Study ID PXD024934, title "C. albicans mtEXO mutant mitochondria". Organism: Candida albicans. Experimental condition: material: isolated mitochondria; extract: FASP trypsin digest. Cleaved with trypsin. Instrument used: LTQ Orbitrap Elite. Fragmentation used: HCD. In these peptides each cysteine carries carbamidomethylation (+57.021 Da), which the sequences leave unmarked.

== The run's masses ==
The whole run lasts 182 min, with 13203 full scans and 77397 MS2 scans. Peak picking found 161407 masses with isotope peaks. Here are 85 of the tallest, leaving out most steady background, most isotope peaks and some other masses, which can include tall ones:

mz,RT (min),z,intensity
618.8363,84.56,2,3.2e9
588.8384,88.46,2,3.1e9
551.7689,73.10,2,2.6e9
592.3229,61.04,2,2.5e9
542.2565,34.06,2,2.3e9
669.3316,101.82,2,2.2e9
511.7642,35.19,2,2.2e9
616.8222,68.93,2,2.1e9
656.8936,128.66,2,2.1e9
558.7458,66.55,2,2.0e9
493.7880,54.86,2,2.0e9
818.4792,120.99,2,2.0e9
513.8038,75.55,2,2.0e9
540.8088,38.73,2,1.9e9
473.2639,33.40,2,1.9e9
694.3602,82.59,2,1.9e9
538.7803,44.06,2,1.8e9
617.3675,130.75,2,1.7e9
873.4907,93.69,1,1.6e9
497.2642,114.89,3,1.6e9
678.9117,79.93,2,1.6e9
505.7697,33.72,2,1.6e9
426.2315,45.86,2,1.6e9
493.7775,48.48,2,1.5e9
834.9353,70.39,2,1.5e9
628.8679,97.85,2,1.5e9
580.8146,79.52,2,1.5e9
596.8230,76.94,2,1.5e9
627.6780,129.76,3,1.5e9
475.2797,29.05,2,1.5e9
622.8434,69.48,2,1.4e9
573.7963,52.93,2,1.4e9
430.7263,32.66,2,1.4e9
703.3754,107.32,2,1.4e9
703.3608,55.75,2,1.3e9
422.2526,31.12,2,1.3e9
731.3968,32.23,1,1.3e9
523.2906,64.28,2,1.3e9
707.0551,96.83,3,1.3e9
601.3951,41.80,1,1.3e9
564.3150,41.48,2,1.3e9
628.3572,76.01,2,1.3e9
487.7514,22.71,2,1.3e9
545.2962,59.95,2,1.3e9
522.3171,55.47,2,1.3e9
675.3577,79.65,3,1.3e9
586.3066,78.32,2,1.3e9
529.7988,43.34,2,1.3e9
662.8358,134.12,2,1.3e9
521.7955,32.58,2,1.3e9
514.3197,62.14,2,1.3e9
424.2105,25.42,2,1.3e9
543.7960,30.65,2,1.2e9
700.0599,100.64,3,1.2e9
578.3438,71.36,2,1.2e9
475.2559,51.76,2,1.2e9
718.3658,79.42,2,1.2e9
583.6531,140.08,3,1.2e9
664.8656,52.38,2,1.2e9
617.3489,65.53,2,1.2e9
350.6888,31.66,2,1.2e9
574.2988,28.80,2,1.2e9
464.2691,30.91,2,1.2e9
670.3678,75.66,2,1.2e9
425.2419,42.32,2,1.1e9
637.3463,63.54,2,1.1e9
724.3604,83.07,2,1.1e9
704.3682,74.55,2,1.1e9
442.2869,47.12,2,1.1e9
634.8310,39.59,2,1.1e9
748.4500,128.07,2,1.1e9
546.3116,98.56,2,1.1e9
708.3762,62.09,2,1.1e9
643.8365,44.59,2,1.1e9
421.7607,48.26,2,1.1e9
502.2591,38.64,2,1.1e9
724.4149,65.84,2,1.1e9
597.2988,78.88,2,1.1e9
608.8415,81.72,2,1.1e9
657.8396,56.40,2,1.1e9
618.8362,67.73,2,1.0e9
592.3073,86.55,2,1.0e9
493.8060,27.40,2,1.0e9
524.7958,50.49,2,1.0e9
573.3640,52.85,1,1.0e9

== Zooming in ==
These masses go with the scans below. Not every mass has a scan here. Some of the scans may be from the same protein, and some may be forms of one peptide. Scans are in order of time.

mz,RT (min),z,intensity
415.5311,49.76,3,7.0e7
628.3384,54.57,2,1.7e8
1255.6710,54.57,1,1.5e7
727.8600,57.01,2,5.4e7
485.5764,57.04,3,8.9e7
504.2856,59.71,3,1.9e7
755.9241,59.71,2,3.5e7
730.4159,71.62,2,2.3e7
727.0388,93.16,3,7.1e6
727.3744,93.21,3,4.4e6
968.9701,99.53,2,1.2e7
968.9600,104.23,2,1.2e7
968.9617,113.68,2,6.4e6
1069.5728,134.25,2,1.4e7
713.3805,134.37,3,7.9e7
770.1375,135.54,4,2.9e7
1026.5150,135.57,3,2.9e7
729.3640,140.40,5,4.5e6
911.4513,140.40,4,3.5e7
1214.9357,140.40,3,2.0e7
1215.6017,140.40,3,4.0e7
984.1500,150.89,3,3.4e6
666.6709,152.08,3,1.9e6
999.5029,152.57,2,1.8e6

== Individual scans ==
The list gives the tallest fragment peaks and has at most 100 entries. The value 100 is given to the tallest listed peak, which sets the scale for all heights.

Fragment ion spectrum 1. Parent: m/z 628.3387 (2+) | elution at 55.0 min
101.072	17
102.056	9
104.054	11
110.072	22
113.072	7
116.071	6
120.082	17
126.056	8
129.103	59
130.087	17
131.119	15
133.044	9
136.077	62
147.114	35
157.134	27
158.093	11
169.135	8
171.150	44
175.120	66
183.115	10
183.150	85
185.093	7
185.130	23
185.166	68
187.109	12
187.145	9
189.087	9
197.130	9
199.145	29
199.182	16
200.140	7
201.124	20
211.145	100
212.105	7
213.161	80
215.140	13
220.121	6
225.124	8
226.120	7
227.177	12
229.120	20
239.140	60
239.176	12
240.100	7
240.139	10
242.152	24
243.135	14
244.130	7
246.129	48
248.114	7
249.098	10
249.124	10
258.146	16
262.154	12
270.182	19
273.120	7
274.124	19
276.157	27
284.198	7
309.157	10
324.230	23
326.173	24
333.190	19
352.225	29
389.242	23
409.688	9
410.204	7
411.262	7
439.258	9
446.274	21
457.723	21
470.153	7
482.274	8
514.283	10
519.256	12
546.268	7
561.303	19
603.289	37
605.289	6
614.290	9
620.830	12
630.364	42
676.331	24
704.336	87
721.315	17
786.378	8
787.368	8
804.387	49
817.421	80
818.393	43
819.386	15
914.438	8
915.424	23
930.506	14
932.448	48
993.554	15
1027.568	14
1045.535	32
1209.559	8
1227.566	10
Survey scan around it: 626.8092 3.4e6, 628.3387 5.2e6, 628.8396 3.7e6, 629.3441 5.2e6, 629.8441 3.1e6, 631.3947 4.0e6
Candidate: LDPIITGGGQER
Certainty: 99%
Could also be: -
Assigned peaks:
mz,ion
101.072,imm. Q
102.056,imm. E
158.093,y1-NH3+
175.120,y1+
201.124,a2+
229.120,b2+
326.173,b3+
411.262,a4+
439.258,b4+
514.283,y10++
546.268,y5+
603.289,y6+
704.336,y7+
817.421,y8+
930.506,y9+
1027.568,y10+

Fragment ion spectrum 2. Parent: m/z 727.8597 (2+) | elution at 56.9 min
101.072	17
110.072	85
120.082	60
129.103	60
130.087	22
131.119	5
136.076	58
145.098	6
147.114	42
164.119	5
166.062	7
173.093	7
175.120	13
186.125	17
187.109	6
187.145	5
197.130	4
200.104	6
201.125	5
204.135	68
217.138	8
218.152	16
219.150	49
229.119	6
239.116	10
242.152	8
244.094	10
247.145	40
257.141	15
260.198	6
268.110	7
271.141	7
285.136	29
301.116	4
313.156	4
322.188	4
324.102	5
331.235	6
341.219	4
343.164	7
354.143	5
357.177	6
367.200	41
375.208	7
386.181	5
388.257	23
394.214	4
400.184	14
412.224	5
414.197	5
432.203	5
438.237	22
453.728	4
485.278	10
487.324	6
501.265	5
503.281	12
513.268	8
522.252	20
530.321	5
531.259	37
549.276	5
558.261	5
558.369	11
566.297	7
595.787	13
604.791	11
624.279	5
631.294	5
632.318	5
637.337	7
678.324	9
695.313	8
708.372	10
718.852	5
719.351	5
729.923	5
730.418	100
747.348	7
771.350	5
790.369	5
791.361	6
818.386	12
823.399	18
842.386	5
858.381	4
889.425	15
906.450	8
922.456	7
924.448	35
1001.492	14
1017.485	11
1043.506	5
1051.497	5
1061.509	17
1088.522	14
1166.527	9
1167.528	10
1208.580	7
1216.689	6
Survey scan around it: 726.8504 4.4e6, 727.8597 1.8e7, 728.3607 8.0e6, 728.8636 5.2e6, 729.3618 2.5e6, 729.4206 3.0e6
Candidate: VFFHTDAAQAYGK
Certainty: 99%
Could also be: -
Assigned peaks:
mz,ion
101.072,imm. Q
110.072,imm. H
120.082,imm. F
129.103,y1-H2O+
130.087,y1-NH3+
136.076,imm. Y
147.114,y1+
186.125,y2-H2O+
187.109,y2-NH3+
200.104,int AQ
204.135,y2+
219.150,a2+
239.116,int HT
247.145,b2+
257.141,int FH-CO
271.141,int AAQ
285.136,int FH
354.143,int HTD
367.200,y3+
386.181,int FHT
394.214,b3+
432.203,int FFH
438.237,y4+
513.268,b4-H2O+
522.252,y10-H2O++
531.259,y10++
566.297,y5+
595.787,y11-H2O++
604.791,y11++
632.318,b5+
637.337,y6+
678.324,y12++
708.372,y7+
718.852,p-H2O++
719.351,p-NH3++
747.348,b6+
818.386,b7+
823.399,y8+
889.425,b8+
924.448,y9+
1017.485,b9+
1043.506,y10-H2O+
1061.509,y10+
1088.522,b10+
1208.580,y11+

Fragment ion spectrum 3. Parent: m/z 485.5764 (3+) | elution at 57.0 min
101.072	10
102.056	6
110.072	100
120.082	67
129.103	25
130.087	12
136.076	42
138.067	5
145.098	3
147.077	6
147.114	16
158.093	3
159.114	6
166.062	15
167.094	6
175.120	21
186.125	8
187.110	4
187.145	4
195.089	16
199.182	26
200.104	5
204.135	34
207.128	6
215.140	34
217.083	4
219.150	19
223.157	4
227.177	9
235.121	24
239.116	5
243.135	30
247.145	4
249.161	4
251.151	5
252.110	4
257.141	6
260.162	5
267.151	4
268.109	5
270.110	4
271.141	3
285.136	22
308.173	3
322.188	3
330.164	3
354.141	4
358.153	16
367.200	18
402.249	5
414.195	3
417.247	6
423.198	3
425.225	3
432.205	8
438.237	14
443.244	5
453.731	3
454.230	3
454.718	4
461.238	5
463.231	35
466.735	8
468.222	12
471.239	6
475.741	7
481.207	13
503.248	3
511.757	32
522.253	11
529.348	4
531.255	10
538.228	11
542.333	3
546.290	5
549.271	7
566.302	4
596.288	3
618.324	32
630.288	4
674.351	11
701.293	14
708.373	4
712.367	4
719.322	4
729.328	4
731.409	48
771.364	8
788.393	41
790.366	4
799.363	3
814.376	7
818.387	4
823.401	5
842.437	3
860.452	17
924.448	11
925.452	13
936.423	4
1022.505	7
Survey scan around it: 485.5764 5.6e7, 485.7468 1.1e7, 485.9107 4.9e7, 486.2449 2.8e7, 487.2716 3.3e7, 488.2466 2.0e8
The same neutral mass as scan 2, in a different charge state and at about the same time. Recurring here: that scan's y2+, y3+, y4+, y5+, y7+, y8+, y9+ and y10++.
Candidate: VFFHTDAAQAYGK
Certainty: 99%
Could also be: -
Assigned peaks:
mz,ion
101.072,imm. Q
110.072,imm. H
120.082,imm. F
129.103,y1-H2O+
130.087,y1-NH3+
136.076,imm. Y
147.114,y1+
186.125,y2-H2O+
187.110,y2-NH3+
204.135,y2+
219.150,a2+
247.145,b2+
271.141,int AAQ
354.141,int HTD
367.200,y3+
432.205,int FFH
438.237,y4+
522.253,y10-H2O++
531.255,y10++
549.271,y5-NH3+
566.302,y5+
708.373,y7+
818.387,b7+
823.401,y8+
924.448,y9+

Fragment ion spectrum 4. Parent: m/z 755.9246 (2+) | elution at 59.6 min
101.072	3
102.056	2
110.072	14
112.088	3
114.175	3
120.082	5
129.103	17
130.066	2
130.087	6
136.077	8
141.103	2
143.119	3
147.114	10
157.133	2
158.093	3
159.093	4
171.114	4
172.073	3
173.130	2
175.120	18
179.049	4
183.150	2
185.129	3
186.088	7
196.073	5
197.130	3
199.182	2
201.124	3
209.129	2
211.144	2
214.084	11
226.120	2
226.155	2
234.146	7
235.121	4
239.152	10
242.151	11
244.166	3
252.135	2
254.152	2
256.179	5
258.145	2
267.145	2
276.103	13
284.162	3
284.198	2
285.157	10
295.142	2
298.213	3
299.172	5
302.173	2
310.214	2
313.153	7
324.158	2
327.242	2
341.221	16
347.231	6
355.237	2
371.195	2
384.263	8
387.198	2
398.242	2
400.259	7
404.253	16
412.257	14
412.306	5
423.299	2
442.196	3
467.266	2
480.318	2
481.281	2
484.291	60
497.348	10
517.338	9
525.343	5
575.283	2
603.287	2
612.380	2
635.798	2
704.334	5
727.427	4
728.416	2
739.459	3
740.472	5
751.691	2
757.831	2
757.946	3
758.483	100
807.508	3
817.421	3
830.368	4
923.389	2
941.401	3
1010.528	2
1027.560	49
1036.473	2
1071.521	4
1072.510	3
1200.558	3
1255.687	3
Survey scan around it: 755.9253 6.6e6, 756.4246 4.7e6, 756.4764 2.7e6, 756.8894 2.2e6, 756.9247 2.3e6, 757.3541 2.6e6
Compared with scan 1, this peptide measures about 255.17 Da heavier. The peaks in common include that scan's y1+, y6+, y7+, y8+ and y10+. Shifted by that mass: that scan's b2+ to 484.291 (b4+ here).
Candidate: VRLDPIITGGGQER
Certainty: 90%
Could also be: -
Assigned peaks:
mz,ion
101.072,imm. Q
102.056,imm. E
112.088,imm. R-NH3
158.093,y1-NH3+
172.073,int GGG
175.120,y1+
239.152,b2-NH3+
256.179,b2+
467.266,b4-NH3+
484.291,b4+
603.287,y6+
704.334,y7+
807.508,b7+
817.421,y8+
1010.528,y10-NH3+
1027.560,y10+

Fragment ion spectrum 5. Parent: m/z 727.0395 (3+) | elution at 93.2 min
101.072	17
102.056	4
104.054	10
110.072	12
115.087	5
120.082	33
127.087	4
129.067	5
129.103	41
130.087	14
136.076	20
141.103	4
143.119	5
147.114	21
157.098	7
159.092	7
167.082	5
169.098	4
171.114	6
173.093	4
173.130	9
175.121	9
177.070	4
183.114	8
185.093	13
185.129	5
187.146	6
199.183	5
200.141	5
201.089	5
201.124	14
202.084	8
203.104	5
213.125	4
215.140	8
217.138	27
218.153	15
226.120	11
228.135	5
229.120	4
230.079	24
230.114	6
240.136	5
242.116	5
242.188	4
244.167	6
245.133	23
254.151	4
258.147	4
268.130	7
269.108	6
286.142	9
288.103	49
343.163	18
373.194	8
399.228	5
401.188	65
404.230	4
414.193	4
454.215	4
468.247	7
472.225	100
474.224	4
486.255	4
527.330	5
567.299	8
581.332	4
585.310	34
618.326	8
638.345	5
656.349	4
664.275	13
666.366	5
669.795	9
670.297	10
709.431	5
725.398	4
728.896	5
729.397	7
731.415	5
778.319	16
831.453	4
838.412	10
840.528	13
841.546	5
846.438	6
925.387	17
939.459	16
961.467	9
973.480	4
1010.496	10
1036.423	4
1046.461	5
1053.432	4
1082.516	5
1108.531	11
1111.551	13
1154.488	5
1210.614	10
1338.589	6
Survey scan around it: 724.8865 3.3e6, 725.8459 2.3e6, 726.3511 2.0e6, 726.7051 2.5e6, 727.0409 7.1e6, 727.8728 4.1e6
Candidate: LKN[Deamidated]GLLSIPSTQFNGCNDAK isolated at M+1
Certainty: 90%
Could also be: -
Assigned peaks:
mz,ion
101.072,imm. Q
120.082,imm. F
129.103,y1-H2O+
130.087,y1-NH3+
147.114,y1+
200.141,y2-H2O+
201.124,y2-NH3+
218.153,y2+
242.188,b2+
664.275,y6+
669.795,y12++
670.297,y12++ isotope
709.431,b7-H2O+
778.319,y7+
840.528,b8+
925.387,y8+
1036.423,y9-NH3+
1154.488,y10+
1338.589,y12+

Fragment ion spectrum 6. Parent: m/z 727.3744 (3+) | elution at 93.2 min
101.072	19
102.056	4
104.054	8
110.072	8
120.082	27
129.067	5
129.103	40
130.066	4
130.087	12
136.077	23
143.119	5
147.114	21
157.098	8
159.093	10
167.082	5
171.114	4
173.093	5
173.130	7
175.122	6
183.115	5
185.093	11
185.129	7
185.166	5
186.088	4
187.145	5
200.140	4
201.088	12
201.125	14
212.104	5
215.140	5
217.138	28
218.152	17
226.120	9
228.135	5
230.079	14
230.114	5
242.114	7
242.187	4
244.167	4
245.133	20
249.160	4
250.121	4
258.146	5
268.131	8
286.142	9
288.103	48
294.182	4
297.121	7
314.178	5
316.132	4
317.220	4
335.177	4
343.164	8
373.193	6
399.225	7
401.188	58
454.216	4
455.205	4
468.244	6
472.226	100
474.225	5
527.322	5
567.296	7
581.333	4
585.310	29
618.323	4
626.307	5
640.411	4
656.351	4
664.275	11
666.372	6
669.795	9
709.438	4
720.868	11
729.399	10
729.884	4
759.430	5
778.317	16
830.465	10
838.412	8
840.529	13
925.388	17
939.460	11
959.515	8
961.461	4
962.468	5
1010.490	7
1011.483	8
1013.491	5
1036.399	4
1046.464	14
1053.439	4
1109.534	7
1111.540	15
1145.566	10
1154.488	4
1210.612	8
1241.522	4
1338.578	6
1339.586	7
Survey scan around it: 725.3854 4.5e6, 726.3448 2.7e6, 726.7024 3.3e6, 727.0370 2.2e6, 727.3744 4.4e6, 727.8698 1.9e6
Candidate: LKN[Deamidated]GLLSIPSTQFNGCNDAK isolated at M+2
Certainty: 90%
Could also be: -
Assigned peaks:
mz,ion
101.072,imm. Q
120.082,imm. F
129.103,y1-H2O+
130.087,y1-NH3+
147.114,y1+
200.140,y2-H2O+
201.125,y2-NH3+
218.152,y2+
242.187,b2+
527.322,b5+
640.411,b6+
664.275,y6+
669.795,y12++
709.438,b7-H2O+
778.317,y7+
840.529,b8+
925.388,y8+
1053.439,y9+
1154.488,y10+
1241.522,y11+
1338.578,y12+
1339.586,y12+ isotope

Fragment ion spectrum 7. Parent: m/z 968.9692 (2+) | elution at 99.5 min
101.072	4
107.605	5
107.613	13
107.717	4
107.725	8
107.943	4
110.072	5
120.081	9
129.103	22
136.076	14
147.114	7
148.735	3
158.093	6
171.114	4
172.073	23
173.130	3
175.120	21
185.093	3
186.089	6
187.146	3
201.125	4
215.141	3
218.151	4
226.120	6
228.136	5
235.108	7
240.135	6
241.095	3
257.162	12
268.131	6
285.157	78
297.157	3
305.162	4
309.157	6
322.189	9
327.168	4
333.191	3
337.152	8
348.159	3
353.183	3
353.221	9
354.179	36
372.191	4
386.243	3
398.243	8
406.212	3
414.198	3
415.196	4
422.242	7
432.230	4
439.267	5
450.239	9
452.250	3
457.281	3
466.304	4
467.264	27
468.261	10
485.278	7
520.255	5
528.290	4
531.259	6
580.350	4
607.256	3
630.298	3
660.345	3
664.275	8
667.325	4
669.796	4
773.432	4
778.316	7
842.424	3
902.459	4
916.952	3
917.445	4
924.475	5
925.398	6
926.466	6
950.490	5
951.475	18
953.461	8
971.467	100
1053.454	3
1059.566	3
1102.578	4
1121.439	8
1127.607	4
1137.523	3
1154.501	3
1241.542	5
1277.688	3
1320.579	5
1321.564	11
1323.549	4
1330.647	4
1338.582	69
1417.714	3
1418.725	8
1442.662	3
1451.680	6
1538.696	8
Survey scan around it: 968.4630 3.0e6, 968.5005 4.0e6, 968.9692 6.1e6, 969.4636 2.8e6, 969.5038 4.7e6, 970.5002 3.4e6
Candidate: NGLLSIPSTQFNGCNDAK isolated at M+1
Certainty: 99%
Could also be: -
Assigned peaks:
mz,ion
101.072,imm. Q
120.081,imm. F
129.103,y1-H2O+
147.114,y1+
172.073,b2+
201.125,y2-NH3+
218.151,y2+
257.162,a3+
268.131,b3-NH3+
285.157,b3+
398.243,b4+
414.198,int PSTQ
457.281,a5+
467.264,b5-H2O+
485.278,b5+
580.350,b6-H2O+
607.256,y5+
664.275,y6+
669.796,y12++
778.316,y7+
902.459,y17-H2O++
925.398,y8+
1053.454,y9+
1154.501,y10+
1241.542,y11+
1320.579,y12-H2O+
1321.564,y12-NH3+
1338.582,y12+
1451.680,y13+
1538.696,y14+

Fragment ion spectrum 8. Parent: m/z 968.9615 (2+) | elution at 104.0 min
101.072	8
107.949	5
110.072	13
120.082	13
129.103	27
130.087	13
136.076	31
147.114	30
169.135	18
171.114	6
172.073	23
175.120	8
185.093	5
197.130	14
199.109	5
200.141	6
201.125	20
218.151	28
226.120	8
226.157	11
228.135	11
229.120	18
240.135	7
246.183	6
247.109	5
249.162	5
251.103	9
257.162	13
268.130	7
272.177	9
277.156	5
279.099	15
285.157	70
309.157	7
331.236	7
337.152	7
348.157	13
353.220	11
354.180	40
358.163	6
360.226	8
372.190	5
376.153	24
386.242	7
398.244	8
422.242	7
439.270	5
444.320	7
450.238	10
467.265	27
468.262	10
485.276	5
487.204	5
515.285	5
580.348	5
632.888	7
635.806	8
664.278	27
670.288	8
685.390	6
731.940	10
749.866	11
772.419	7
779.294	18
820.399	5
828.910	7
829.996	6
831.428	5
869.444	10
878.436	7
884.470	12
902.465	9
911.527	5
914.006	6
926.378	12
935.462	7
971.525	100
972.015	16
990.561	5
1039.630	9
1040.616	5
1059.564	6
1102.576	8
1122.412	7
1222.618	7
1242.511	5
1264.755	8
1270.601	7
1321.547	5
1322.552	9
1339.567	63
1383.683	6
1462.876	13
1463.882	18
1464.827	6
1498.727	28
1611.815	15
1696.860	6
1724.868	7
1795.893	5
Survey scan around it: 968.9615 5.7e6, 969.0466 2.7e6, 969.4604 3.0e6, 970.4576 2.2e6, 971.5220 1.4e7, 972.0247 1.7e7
Candidate: NGLLSIPSTQFN[Deamidated]GCNDAK
Certainty: 99%
Could also be: -
Assigned peaks:
mz,ion
101.072,imm. Q
120.082,imm. F
129.103,y1-H2O+
130.087,y1-NH3+
147.114,y1+
172.073,b2+
200.141,y2-H2O+
201.125,y2-NH3+
218.151,y2+
257.162,a3+
268.130,b3-NH3+
285.157,b3+
398.244,b4+
467.265,b5-H2O+
485.276,b5+
580.348,b6-H2O+
664.278,y6+
670.288,y12++
926.378,y8+
1242.511,y11+
1321.547,y12-H2O+
1322.552,y12-NH3+
1339.567,y12+

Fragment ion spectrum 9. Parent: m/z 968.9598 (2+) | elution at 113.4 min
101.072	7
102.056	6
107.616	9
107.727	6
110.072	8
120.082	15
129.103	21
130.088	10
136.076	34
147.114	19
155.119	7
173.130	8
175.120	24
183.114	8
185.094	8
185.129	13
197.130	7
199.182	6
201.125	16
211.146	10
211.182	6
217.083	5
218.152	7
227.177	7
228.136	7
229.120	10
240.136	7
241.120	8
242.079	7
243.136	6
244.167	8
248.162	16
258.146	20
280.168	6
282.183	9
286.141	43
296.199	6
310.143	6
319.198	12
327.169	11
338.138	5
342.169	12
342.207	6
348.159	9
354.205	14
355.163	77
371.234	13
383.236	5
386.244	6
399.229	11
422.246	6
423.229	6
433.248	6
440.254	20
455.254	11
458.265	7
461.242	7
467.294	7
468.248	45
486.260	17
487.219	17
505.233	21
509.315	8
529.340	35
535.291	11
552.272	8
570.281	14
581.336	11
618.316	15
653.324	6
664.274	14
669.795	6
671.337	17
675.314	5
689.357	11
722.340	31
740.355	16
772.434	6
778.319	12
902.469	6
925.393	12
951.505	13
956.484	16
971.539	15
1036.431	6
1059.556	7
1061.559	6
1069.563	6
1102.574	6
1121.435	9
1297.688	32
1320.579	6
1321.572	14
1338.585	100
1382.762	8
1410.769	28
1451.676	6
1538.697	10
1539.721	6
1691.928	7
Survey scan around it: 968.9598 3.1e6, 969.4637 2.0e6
Same precursor as scan 8, but 9 min later. A modification may sit on another residue here, which would move the fragments between the two sites. The peaks in common include that scan's y1+, y2+ and y6+.
Candidate: N[Deamidated]GLLSIPSTQFNGCNDAK
Certainty: 98%
Could also be: -
Assigned peaks:
mz,ion
101.072,imm. Q
120.082,imm. F
129.103,y1-H2O+
130.088,y1-NH3+
147.114,y1+
201.125,y2-NH3+
218.152,y2+
258.146,a3+
286.141,b3+
371.234,a4+
399.229,b4+
458.265,a5+
468.248,b5-H2O+
486.260,b5+
581.336,b6-H2O+
664.274,y6+
669.795,y12++
675.314,int PSTQFN
778.319,y7+
925.393,y8+
1036.431,y9-NH3+
1320.579,y12-H2O+
1321.572,y12-NH3+
1338.585,y12+
1451.676,y13+
1538.697,y14+

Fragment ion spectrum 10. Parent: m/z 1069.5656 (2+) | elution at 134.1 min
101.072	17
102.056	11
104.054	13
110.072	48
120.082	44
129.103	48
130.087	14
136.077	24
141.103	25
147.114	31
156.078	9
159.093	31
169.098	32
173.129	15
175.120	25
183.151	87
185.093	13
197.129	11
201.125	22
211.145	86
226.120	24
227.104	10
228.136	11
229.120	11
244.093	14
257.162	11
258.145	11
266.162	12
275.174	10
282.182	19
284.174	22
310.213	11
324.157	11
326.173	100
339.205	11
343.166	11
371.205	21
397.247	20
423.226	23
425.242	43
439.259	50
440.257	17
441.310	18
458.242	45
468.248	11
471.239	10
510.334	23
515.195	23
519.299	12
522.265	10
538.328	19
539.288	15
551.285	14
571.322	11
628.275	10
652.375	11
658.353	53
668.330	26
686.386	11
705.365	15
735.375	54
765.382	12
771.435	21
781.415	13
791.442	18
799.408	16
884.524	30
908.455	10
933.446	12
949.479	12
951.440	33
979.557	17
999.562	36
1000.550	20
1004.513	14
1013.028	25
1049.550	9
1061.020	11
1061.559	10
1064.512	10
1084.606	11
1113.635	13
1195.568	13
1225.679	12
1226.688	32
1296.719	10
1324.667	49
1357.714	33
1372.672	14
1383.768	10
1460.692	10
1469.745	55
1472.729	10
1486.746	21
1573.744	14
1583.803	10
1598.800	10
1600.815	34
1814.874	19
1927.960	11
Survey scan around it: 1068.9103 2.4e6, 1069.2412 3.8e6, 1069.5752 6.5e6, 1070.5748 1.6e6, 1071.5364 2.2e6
Candidate: IPIDVNEMNIDLLSISSHK
Certainty: 99%
Could also be: -
Assigned peaks:
mz,ion
102.056,imm. E
104.054,imm. M
110.072,imm. H
129.103,y1-H2O+
130.087,y1-NH3+
147.114,y1+
173.129,int LS-CO
183.151,a2+
201.125,int LS
211.145,b2+
228.136,int NI
229.120,int ID
244.093,int NE
266.162,y2-H2O+
284.174,y2+
326.173,int PID
343.166,int VNE
371.205,y3+
425.242,int PIDV
439.259,b4+
458.242,y4+
510.334,a5+
538.328,b5+
539.288,int PIDVN
571.322,y5+
652.375,b6+
658.353,y6+
668.330,int PIDVNE
735.375,y13-NH3++
771.435,y7+
781.415,b7+
884.524,y8+
999.562,y9+
1004.513,y18-NH3++
1013.028,y18++
1226.688,y11+
1357.714,y12+
1469.745,y13-NH3+
1486.746,y13+
1583.803,y14-NH3+
1600.815,y14+
1814.874,y16+
1927.960,y17+

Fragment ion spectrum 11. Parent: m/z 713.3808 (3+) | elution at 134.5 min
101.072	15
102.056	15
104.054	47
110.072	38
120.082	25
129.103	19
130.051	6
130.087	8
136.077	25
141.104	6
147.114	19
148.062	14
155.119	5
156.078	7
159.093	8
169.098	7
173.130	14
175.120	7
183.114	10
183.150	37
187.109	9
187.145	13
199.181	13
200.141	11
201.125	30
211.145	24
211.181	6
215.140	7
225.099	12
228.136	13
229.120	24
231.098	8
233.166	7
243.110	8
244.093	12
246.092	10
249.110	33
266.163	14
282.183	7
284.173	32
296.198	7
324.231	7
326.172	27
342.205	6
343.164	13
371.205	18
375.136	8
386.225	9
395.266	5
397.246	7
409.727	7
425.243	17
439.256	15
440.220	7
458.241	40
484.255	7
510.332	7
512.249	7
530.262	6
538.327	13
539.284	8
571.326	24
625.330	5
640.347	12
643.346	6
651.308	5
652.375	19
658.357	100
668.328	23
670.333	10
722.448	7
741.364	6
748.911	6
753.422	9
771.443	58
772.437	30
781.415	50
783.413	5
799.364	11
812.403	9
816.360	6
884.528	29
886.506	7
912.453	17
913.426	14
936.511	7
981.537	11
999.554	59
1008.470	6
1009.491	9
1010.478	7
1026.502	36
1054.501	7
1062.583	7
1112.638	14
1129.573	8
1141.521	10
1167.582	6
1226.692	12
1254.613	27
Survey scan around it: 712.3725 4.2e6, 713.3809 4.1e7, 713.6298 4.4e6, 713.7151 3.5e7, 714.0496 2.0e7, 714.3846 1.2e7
Same neutral mass as scan 10, in a different charge state and at about the same time. Recurring here: that scan's y3+, y4+, y5+, y6+, y7+, y8+, y9+ and y11+.
Candidate: IPIDVNEMNIDLLSISSHK
Certainty: 95%
Could also be: -
Assigned peaks:
mz,ion
102.056,imm. E
104.054,imm. M
110.072,imm. H
129.103,y1-H2O+
130.087,y1-NH3+
147.114,y1+
173.130,int LS-CO
183.114,int LS-H2O
183.150,a2+
200.141,int NI-CO
201.125,int LS
211.145,b2+
225.099,int SH
228.136,int NI
229.120,int ID
244.093,int NE
246.092,int MN
266.163,y2-H2O+
284.173,y2+
324.231,b3+
326.172,int PID
342.205,int IDL
343.164,int VNE
371.205,y3+
375.136,int NEM
386.225,y7++
425.243,int PIDV
439.256,b4+
458.241,y4+
510.332,a5+
538.327,b5+
539.284,int PIDVN
571.326,y5+
640.347,y6-H2O+
652.375,b6+
658.357,y6+
668.328,int PIDVNE
753.422,y7-H2O+
771.443,y7+
781.415,b7+
884.528,y8+
912.453,b8+
981.537,y9-H2O+
999.554,y9+
1026.502,b9+
1112.638,y10+
1226.692,y11+
1254.613,b11+

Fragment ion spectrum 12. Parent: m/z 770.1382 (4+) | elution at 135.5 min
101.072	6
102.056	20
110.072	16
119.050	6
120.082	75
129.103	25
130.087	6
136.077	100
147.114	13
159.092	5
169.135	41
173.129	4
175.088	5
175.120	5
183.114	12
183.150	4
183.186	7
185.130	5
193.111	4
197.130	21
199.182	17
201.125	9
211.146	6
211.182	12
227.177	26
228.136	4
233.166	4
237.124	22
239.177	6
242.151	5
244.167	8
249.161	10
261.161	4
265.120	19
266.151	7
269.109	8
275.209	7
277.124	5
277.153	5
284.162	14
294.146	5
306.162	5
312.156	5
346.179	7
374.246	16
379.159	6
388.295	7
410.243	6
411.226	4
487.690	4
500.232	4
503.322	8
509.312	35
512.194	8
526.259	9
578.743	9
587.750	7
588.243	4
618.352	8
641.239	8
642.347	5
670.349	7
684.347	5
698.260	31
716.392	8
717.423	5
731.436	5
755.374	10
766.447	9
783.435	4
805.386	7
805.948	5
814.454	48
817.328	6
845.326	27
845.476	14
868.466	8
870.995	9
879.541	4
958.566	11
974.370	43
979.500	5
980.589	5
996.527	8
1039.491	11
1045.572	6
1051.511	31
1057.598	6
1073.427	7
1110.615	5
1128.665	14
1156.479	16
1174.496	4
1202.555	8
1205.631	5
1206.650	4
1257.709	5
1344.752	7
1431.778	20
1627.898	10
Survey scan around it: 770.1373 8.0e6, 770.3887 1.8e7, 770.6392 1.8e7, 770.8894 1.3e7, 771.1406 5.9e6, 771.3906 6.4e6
Candidate: HMQDEGFEVTYLPVSSEGLINLDDLKK
Certainty: 99%
Could also be: -
Assigned peaks:
mz,ion
101.072,imm. Q
102.056,imm. E
110.072,imm. H
120.082,imm. F
129.103,y1-H2O+
130.087,y1-NH3+
136.077,imm. Y
147.114,y1+
169.135,int PV-CO
173.129,int VT-CO
183.114,int VT-H2O
183.150,int LP-CO
197.130,int PV
199.182,int LI-CO
201.125,int VT
211.146,int LP
227.177,int LI
228.136,int IN
237.124,int TY-CO
265.120,int TY
266.151,int PVS-H2O
269.109,b2+
275.209,y2+
284.162,int PVS
379.159,b3-H2O+
388.295,y3+
487.690,b8++
503.322,y4+
512.194,b4+
578.743,b10-H2O++
587.750,b10++
618.352,y5+
641.239,b5+
698.260,b6+
716.392,y13++
731.436,y6+
805.948,y15-NH3++
814.454,y15++
845.326,b7+
845.476,y7+
870.995,y16++
958.566,y8+
974.370,b8+
1128.665,y10+
1156.479,b10-H2O+
1174.496,b10+
1257.709,y11+
1344.752,y12+
1431.778,y13+
1627.898,y15+
Likely co-fragmented peptide: ELHPDNVYAYIQLACITYK (3+), giving y3+ 411.226, y5+ 684.347, y6+ 755.374, b7+ 805.386, y7+ 868.466, y8+ 996.527, b9+ 1039.491, b10+ 1202.555

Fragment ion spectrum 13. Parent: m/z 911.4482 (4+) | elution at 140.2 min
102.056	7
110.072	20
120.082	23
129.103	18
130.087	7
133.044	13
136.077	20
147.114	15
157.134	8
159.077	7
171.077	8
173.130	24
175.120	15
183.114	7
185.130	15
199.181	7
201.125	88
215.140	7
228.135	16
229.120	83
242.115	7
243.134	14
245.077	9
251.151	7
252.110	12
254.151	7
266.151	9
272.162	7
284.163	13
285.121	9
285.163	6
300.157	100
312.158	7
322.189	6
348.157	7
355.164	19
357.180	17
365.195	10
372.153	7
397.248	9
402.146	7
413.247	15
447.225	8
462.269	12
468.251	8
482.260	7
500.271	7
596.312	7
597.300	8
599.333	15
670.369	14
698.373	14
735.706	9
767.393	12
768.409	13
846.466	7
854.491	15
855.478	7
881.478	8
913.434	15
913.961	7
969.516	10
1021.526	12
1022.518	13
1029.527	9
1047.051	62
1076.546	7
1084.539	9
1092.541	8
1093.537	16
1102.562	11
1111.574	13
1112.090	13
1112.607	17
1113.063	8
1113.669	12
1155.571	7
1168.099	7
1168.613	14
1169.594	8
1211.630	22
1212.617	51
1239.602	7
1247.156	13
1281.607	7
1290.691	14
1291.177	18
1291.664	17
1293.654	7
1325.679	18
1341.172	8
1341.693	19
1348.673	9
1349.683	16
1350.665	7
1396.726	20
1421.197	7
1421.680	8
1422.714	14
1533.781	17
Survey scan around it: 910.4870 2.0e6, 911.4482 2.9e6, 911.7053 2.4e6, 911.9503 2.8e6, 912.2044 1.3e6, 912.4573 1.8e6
Candidate: DIALSSGSACTSASLEPSYVLHALGADDALAHSSIR
Certainty: 90%
Could also be: -
Assigned peaks:
mz,ion
102.056,imm. E
110.072,imm. H
133.044,imm. C(cam)
136.077,imm. Y
157.134,int IA-CO
159.077,int SA
175.120,y1+
185.130,int IA
201.125,a2+
215.140,int LE-CO
229.120,b2+
243.134,int LE
251.151,int LH
272.162,a3+
300.157,b3+
322.189,int LHA
348.157,int PSY
357.180,int LGAD
413.247,b4+
447.225,int PSYV
462.269,y4+
482.260,b5-H2O+
500.271,b5+
599.333,y5+
670.369,y6+
698.373,y20+++
767.393,y15++
854.491,y8+
969.516,y9+
1047.051,y20++
1084.539,y10+
1102.562,y21-H2O++
1111.574,y21++
1155.571,y11+
1168.099,y22++
1211.630,y23++
1212.617,y12+
1247.156,y24++
1325.679,y13+
1341.172,y26++
1396.726,y14+
1421.197,y27++
1421.680,b15+
1533.781,y15+

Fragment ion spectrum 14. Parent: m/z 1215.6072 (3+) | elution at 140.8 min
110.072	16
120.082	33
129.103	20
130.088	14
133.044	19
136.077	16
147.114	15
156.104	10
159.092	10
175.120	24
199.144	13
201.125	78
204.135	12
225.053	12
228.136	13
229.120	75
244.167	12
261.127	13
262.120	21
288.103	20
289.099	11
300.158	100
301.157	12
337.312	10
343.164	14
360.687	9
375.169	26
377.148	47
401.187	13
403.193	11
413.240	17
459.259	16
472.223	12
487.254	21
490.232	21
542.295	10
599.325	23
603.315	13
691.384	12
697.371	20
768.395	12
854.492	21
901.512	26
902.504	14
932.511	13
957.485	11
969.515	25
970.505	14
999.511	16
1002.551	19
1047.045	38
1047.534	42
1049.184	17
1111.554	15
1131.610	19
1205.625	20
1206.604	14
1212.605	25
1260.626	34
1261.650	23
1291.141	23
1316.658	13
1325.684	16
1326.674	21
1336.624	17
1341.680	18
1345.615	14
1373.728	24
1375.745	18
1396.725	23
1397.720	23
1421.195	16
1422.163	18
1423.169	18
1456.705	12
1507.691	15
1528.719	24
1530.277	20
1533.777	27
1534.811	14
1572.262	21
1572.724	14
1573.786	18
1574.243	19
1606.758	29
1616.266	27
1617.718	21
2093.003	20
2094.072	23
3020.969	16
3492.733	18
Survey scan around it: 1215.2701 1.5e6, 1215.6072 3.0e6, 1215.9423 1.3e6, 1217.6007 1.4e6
Candidate: DIALSSGSACTSASLEPSYVLHALGADDALAHSSIR isolated at M+2
Certainty: 90%
Could also be: -
Assigned peaks:
mz,ion
110.072,imm. H
133.044,imm. C(cam)
136.077,imm. Y
175.120,y1+
201.125,a2+
229.120,b2+
300.158,b3+
413.240,b4+
599.325,y5+
697.371,int PSYVLH
854.492,y8+
969.515,y9+
1047.045,y20++
1111.554,y21++
1212.605,y12+
1325.684,y13+
1396.725,y14+
1397.720,y14+ isotope
1421.195,y27++
1456.705,y28++
1528.719,y30++
1533.777,y15+
1572.262,y31++
1606.758,y32-H2O++

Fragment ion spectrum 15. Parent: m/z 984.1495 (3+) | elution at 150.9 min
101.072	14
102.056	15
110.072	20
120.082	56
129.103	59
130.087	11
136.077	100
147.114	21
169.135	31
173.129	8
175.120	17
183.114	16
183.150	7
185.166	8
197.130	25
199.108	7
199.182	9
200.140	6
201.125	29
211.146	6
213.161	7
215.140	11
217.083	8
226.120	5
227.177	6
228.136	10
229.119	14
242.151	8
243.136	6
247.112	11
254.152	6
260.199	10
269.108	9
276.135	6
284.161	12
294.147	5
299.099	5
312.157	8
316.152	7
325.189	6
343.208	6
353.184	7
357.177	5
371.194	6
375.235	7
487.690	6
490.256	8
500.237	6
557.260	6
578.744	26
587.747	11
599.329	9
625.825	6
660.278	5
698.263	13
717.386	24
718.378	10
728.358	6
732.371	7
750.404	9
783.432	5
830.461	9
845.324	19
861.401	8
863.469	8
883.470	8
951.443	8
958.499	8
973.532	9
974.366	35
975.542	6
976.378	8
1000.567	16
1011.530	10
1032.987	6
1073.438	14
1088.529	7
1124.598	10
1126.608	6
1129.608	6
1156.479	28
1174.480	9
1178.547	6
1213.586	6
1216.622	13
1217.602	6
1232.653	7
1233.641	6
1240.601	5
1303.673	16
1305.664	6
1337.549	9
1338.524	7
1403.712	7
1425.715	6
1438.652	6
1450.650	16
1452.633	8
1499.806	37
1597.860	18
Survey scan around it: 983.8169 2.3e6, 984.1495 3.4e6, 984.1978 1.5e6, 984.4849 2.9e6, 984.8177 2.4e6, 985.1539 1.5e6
Candidate: HMQDEGFEVTYLPVSSEGLINLDDLK isolated at M+1
Certainty: 99%
Could also be: -
Assigned peaks:
mz,ion
101.072,imm. Q
102.056,imm. E
110.072,imm. H
120.082,imm. F
129.103,y1-H2O+
130.087,y1-NH3+
136.077,imm. Y
147.114,y1+
169.135,int PV-CO
173.129,int VT-CO
183.114,int VT-H2O
183.150,int LP-CO
197.130,int PV
199.182,int LI-CO
200.140,int IN-CO
201.125,int VT
211.146,int LP
217.083,int SE
227.177,int LI
228.136,int IN
229.119,int EV
260.199,y2+
269.108,b2+
284.161,int PVS
371.194,int PVSS
487.690,b8++
490.256,y4+
500.237,int PVSSE
557.260,int PVSSEG
578.744,b10-H2O++
587.747,b10++
660.278,b11-H2O++
698.263,b6+
717.386,y6+
750.404,y14++
830.461,y7+
845.324,b7+
974.366,b8+
1000.567,y9+
1073.438,b9+
1126.608,y20++
1129.608,y10+
1156.479,b10-H2O+
1174.480,b10+
1216.622,y11+
1303.673,y12+
1337.549,b11+
1450.650,b12+
1499.806,y14+

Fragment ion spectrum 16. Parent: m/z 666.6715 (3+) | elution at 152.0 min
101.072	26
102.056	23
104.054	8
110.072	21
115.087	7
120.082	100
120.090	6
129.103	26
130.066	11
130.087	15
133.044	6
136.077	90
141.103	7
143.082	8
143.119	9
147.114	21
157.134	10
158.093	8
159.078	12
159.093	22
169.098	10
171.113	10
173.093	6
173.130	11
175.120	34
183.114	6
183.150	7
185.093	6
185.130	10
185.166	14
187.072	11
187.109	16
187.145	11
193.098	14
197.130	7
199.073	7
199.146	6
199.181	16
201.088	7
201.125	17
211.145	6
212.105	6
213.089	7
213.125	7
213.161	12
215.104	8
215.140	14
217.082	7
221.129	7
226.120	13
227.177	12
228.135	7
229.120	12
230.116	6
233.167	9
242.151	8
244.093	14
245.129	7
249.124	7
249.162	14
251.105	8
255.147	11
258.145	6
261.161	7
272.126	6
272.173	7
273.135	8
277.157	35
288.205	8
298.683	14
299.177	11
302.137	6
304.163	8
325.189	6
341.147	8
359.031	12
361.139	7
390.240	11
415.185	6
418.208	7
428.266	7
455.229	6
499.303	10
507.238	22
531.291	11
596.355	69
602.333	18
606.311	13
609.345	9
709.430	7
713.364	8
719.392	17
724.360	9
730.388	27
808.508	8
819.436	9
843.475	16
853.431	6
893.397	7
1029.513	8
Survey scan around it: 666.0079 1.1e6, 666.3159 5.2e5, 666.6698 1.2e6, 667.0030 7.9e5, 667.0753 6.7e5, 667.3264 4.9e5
Candidate: FTTEAEVDYVIQAINER
Certainty: 99%
Could also be: -
Assigned peaks:
mz,ion
101.072,imm. Q
102.056,imm. E
120.082,imm. F
136.077,imm. Y
158.093,y1-NH3+
175.120,y1+
221.129,a2+
249.124,b2+
302.137,int TEA
304.163,y2+
415.185,int AEVD
418.208,y3+
531.291,y4+
602.333,y5+
713.364,y6-NH3+
730.388,y6+
843.475,y7+
893.397,b8+

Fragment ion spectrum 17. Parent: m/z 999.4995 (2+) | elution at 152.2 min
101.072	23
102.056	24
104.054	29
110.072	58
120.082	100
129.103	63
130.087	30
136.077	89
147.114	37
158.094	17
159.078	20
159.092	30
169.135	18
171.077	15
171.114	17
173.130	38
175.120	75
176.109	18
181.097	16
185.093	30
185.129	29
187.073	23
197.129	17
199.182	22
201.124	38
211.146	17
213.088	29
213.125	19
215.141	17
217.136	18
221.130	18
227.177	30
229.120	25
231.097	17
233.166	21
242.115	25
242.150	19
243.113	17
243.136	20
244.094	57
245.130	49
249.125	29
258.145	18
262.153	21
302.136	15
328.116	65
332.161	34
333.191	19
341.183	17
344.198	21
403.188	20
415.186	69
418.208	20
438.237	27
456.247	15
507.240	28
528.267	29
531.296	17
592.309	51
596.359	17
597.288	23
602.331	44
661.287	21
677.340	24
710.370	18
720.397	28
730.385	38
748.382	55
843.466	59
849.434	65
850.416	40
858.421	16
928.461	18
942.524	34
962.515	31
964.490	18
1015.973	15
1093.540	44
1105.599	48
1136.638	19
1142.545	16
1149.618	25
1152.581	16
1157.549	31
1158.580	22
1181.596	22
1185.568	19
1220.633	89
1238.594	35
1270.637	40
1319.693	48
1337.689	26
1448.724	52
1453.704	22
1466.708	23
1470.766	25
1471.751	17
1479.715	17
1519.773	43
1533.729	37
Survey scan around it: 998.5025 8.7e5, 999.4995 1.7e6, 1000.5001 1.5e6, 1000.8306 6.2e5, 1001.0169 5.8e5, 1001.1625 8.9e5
The same neutral mass as scan 16, in a different charge state and at about the same time. Shared peaks include scan 16's b2+, y1+, y3+, y4+, y5+, y6+ and y7+.
Candidate: FTTEAEVDYVIQAINER
Certainty: 99%
Could also be: -
Assigned peaks:
mz,ion
101.072,imm. Q
102.056,imm. E
120.082,imm. F
136.077,imm. Y
158.094,y1-NH3+
175.120,y1+
221.130,a2+
249.125,b2+
302.136,int TEA
332.161,b3-H2O+
418.208,y3+
531.296,y4+
602.331,y5+
661.287,b6-H2O+
730.385,y6+
843.466,y7+
942.524,y8+
1105.599,y9+
1220.633,y10+
1319.693,y11+
1448.724,y12+
1519.773,y13+

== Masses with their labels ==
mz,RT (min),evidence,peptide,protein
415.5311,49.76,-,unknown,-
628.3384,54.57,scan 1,LDPIITGGGQER,NFS1
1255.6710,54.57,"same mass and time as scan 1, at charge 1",LDPIITGGGQER,NFS1
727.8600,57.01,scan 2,VFFHTDAAQAYGK,NFS1
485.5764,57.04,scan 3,VFFHTDAAQAYGK,NFS1
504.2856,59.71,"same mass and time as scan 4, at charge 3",VRLDPIITGGGQER,NFS1
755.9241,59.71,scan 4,VRLDPIITGGGQER,NFS1
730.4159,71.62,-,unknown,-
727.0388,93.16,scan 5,LKN[Deamidated]GLLSIPSTQFNGCNDAK isolated at M+1,NFS1
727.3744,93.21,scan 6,LKN[Deamidated]GLLSIPSTQFNGCNDAK isolated at M+2,NFS1
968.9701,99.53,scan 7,NGLLSIPSTQFNGCNDAK isolated at M+1,NFS1
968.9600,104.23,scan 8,NGLLSIPSTQFN[Deamidated]GCNDAK,NFS1
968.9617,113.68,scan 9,N[Deamidated]GLLSIPSTQFNGCNDAK,NFS1
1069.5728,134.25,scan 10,IPIDVNEMNIDLLSISSHK,NFS1
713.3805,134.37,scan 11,IPIDVNEMNIDLLSISSHK,NFS1
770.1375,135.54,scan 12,HMQDEGFEVTYLPVSSEGLINLDDLKK,NFS1
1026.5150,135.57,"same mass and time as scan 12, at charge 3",HMQDEGFEVTYLPVSSEGLINLDDLKK,NFS1
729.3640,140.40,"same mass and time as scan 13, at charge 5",DIALSSGSACTSASLEPSYVLHALGADDALAHSSIR,NFS1
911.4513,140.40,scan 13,DIALSSGSACTSASLEPSYVLHALGADDALAHSSIR,NFS1
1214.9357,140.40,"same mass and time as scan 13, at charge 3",DIALSSGSACTSASLEPSYVLHALGADDALAHSSIR,NFS1
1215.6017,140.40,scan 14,DIALSSGSACTSASLEPSYVLHALGADDALAHSSIR isolated at M+2,NFS1
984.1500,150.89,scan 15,HMQDEGFEVTYLPVSSEGLINLDDLK isolated at M+1,NFS1
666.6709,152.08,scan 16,FTTEAEVDYVIQAINER,NFS1
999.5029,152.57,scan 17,FTTEAEVDYVIQAINER,NFS1

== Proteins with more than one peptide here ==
- Scans 1, 2, 3, 4, 5, 6, 7, 8, 9, 10, 11, 12, 13, 14, 15, 16 and 17: 10 peptides of Cysteine desulfurase, mitochondrial (NFS1, P87185). These scans cover residues 195-221, 257-288, 306-319, 359-378, 403-438 and 444-460 of its 488 residues.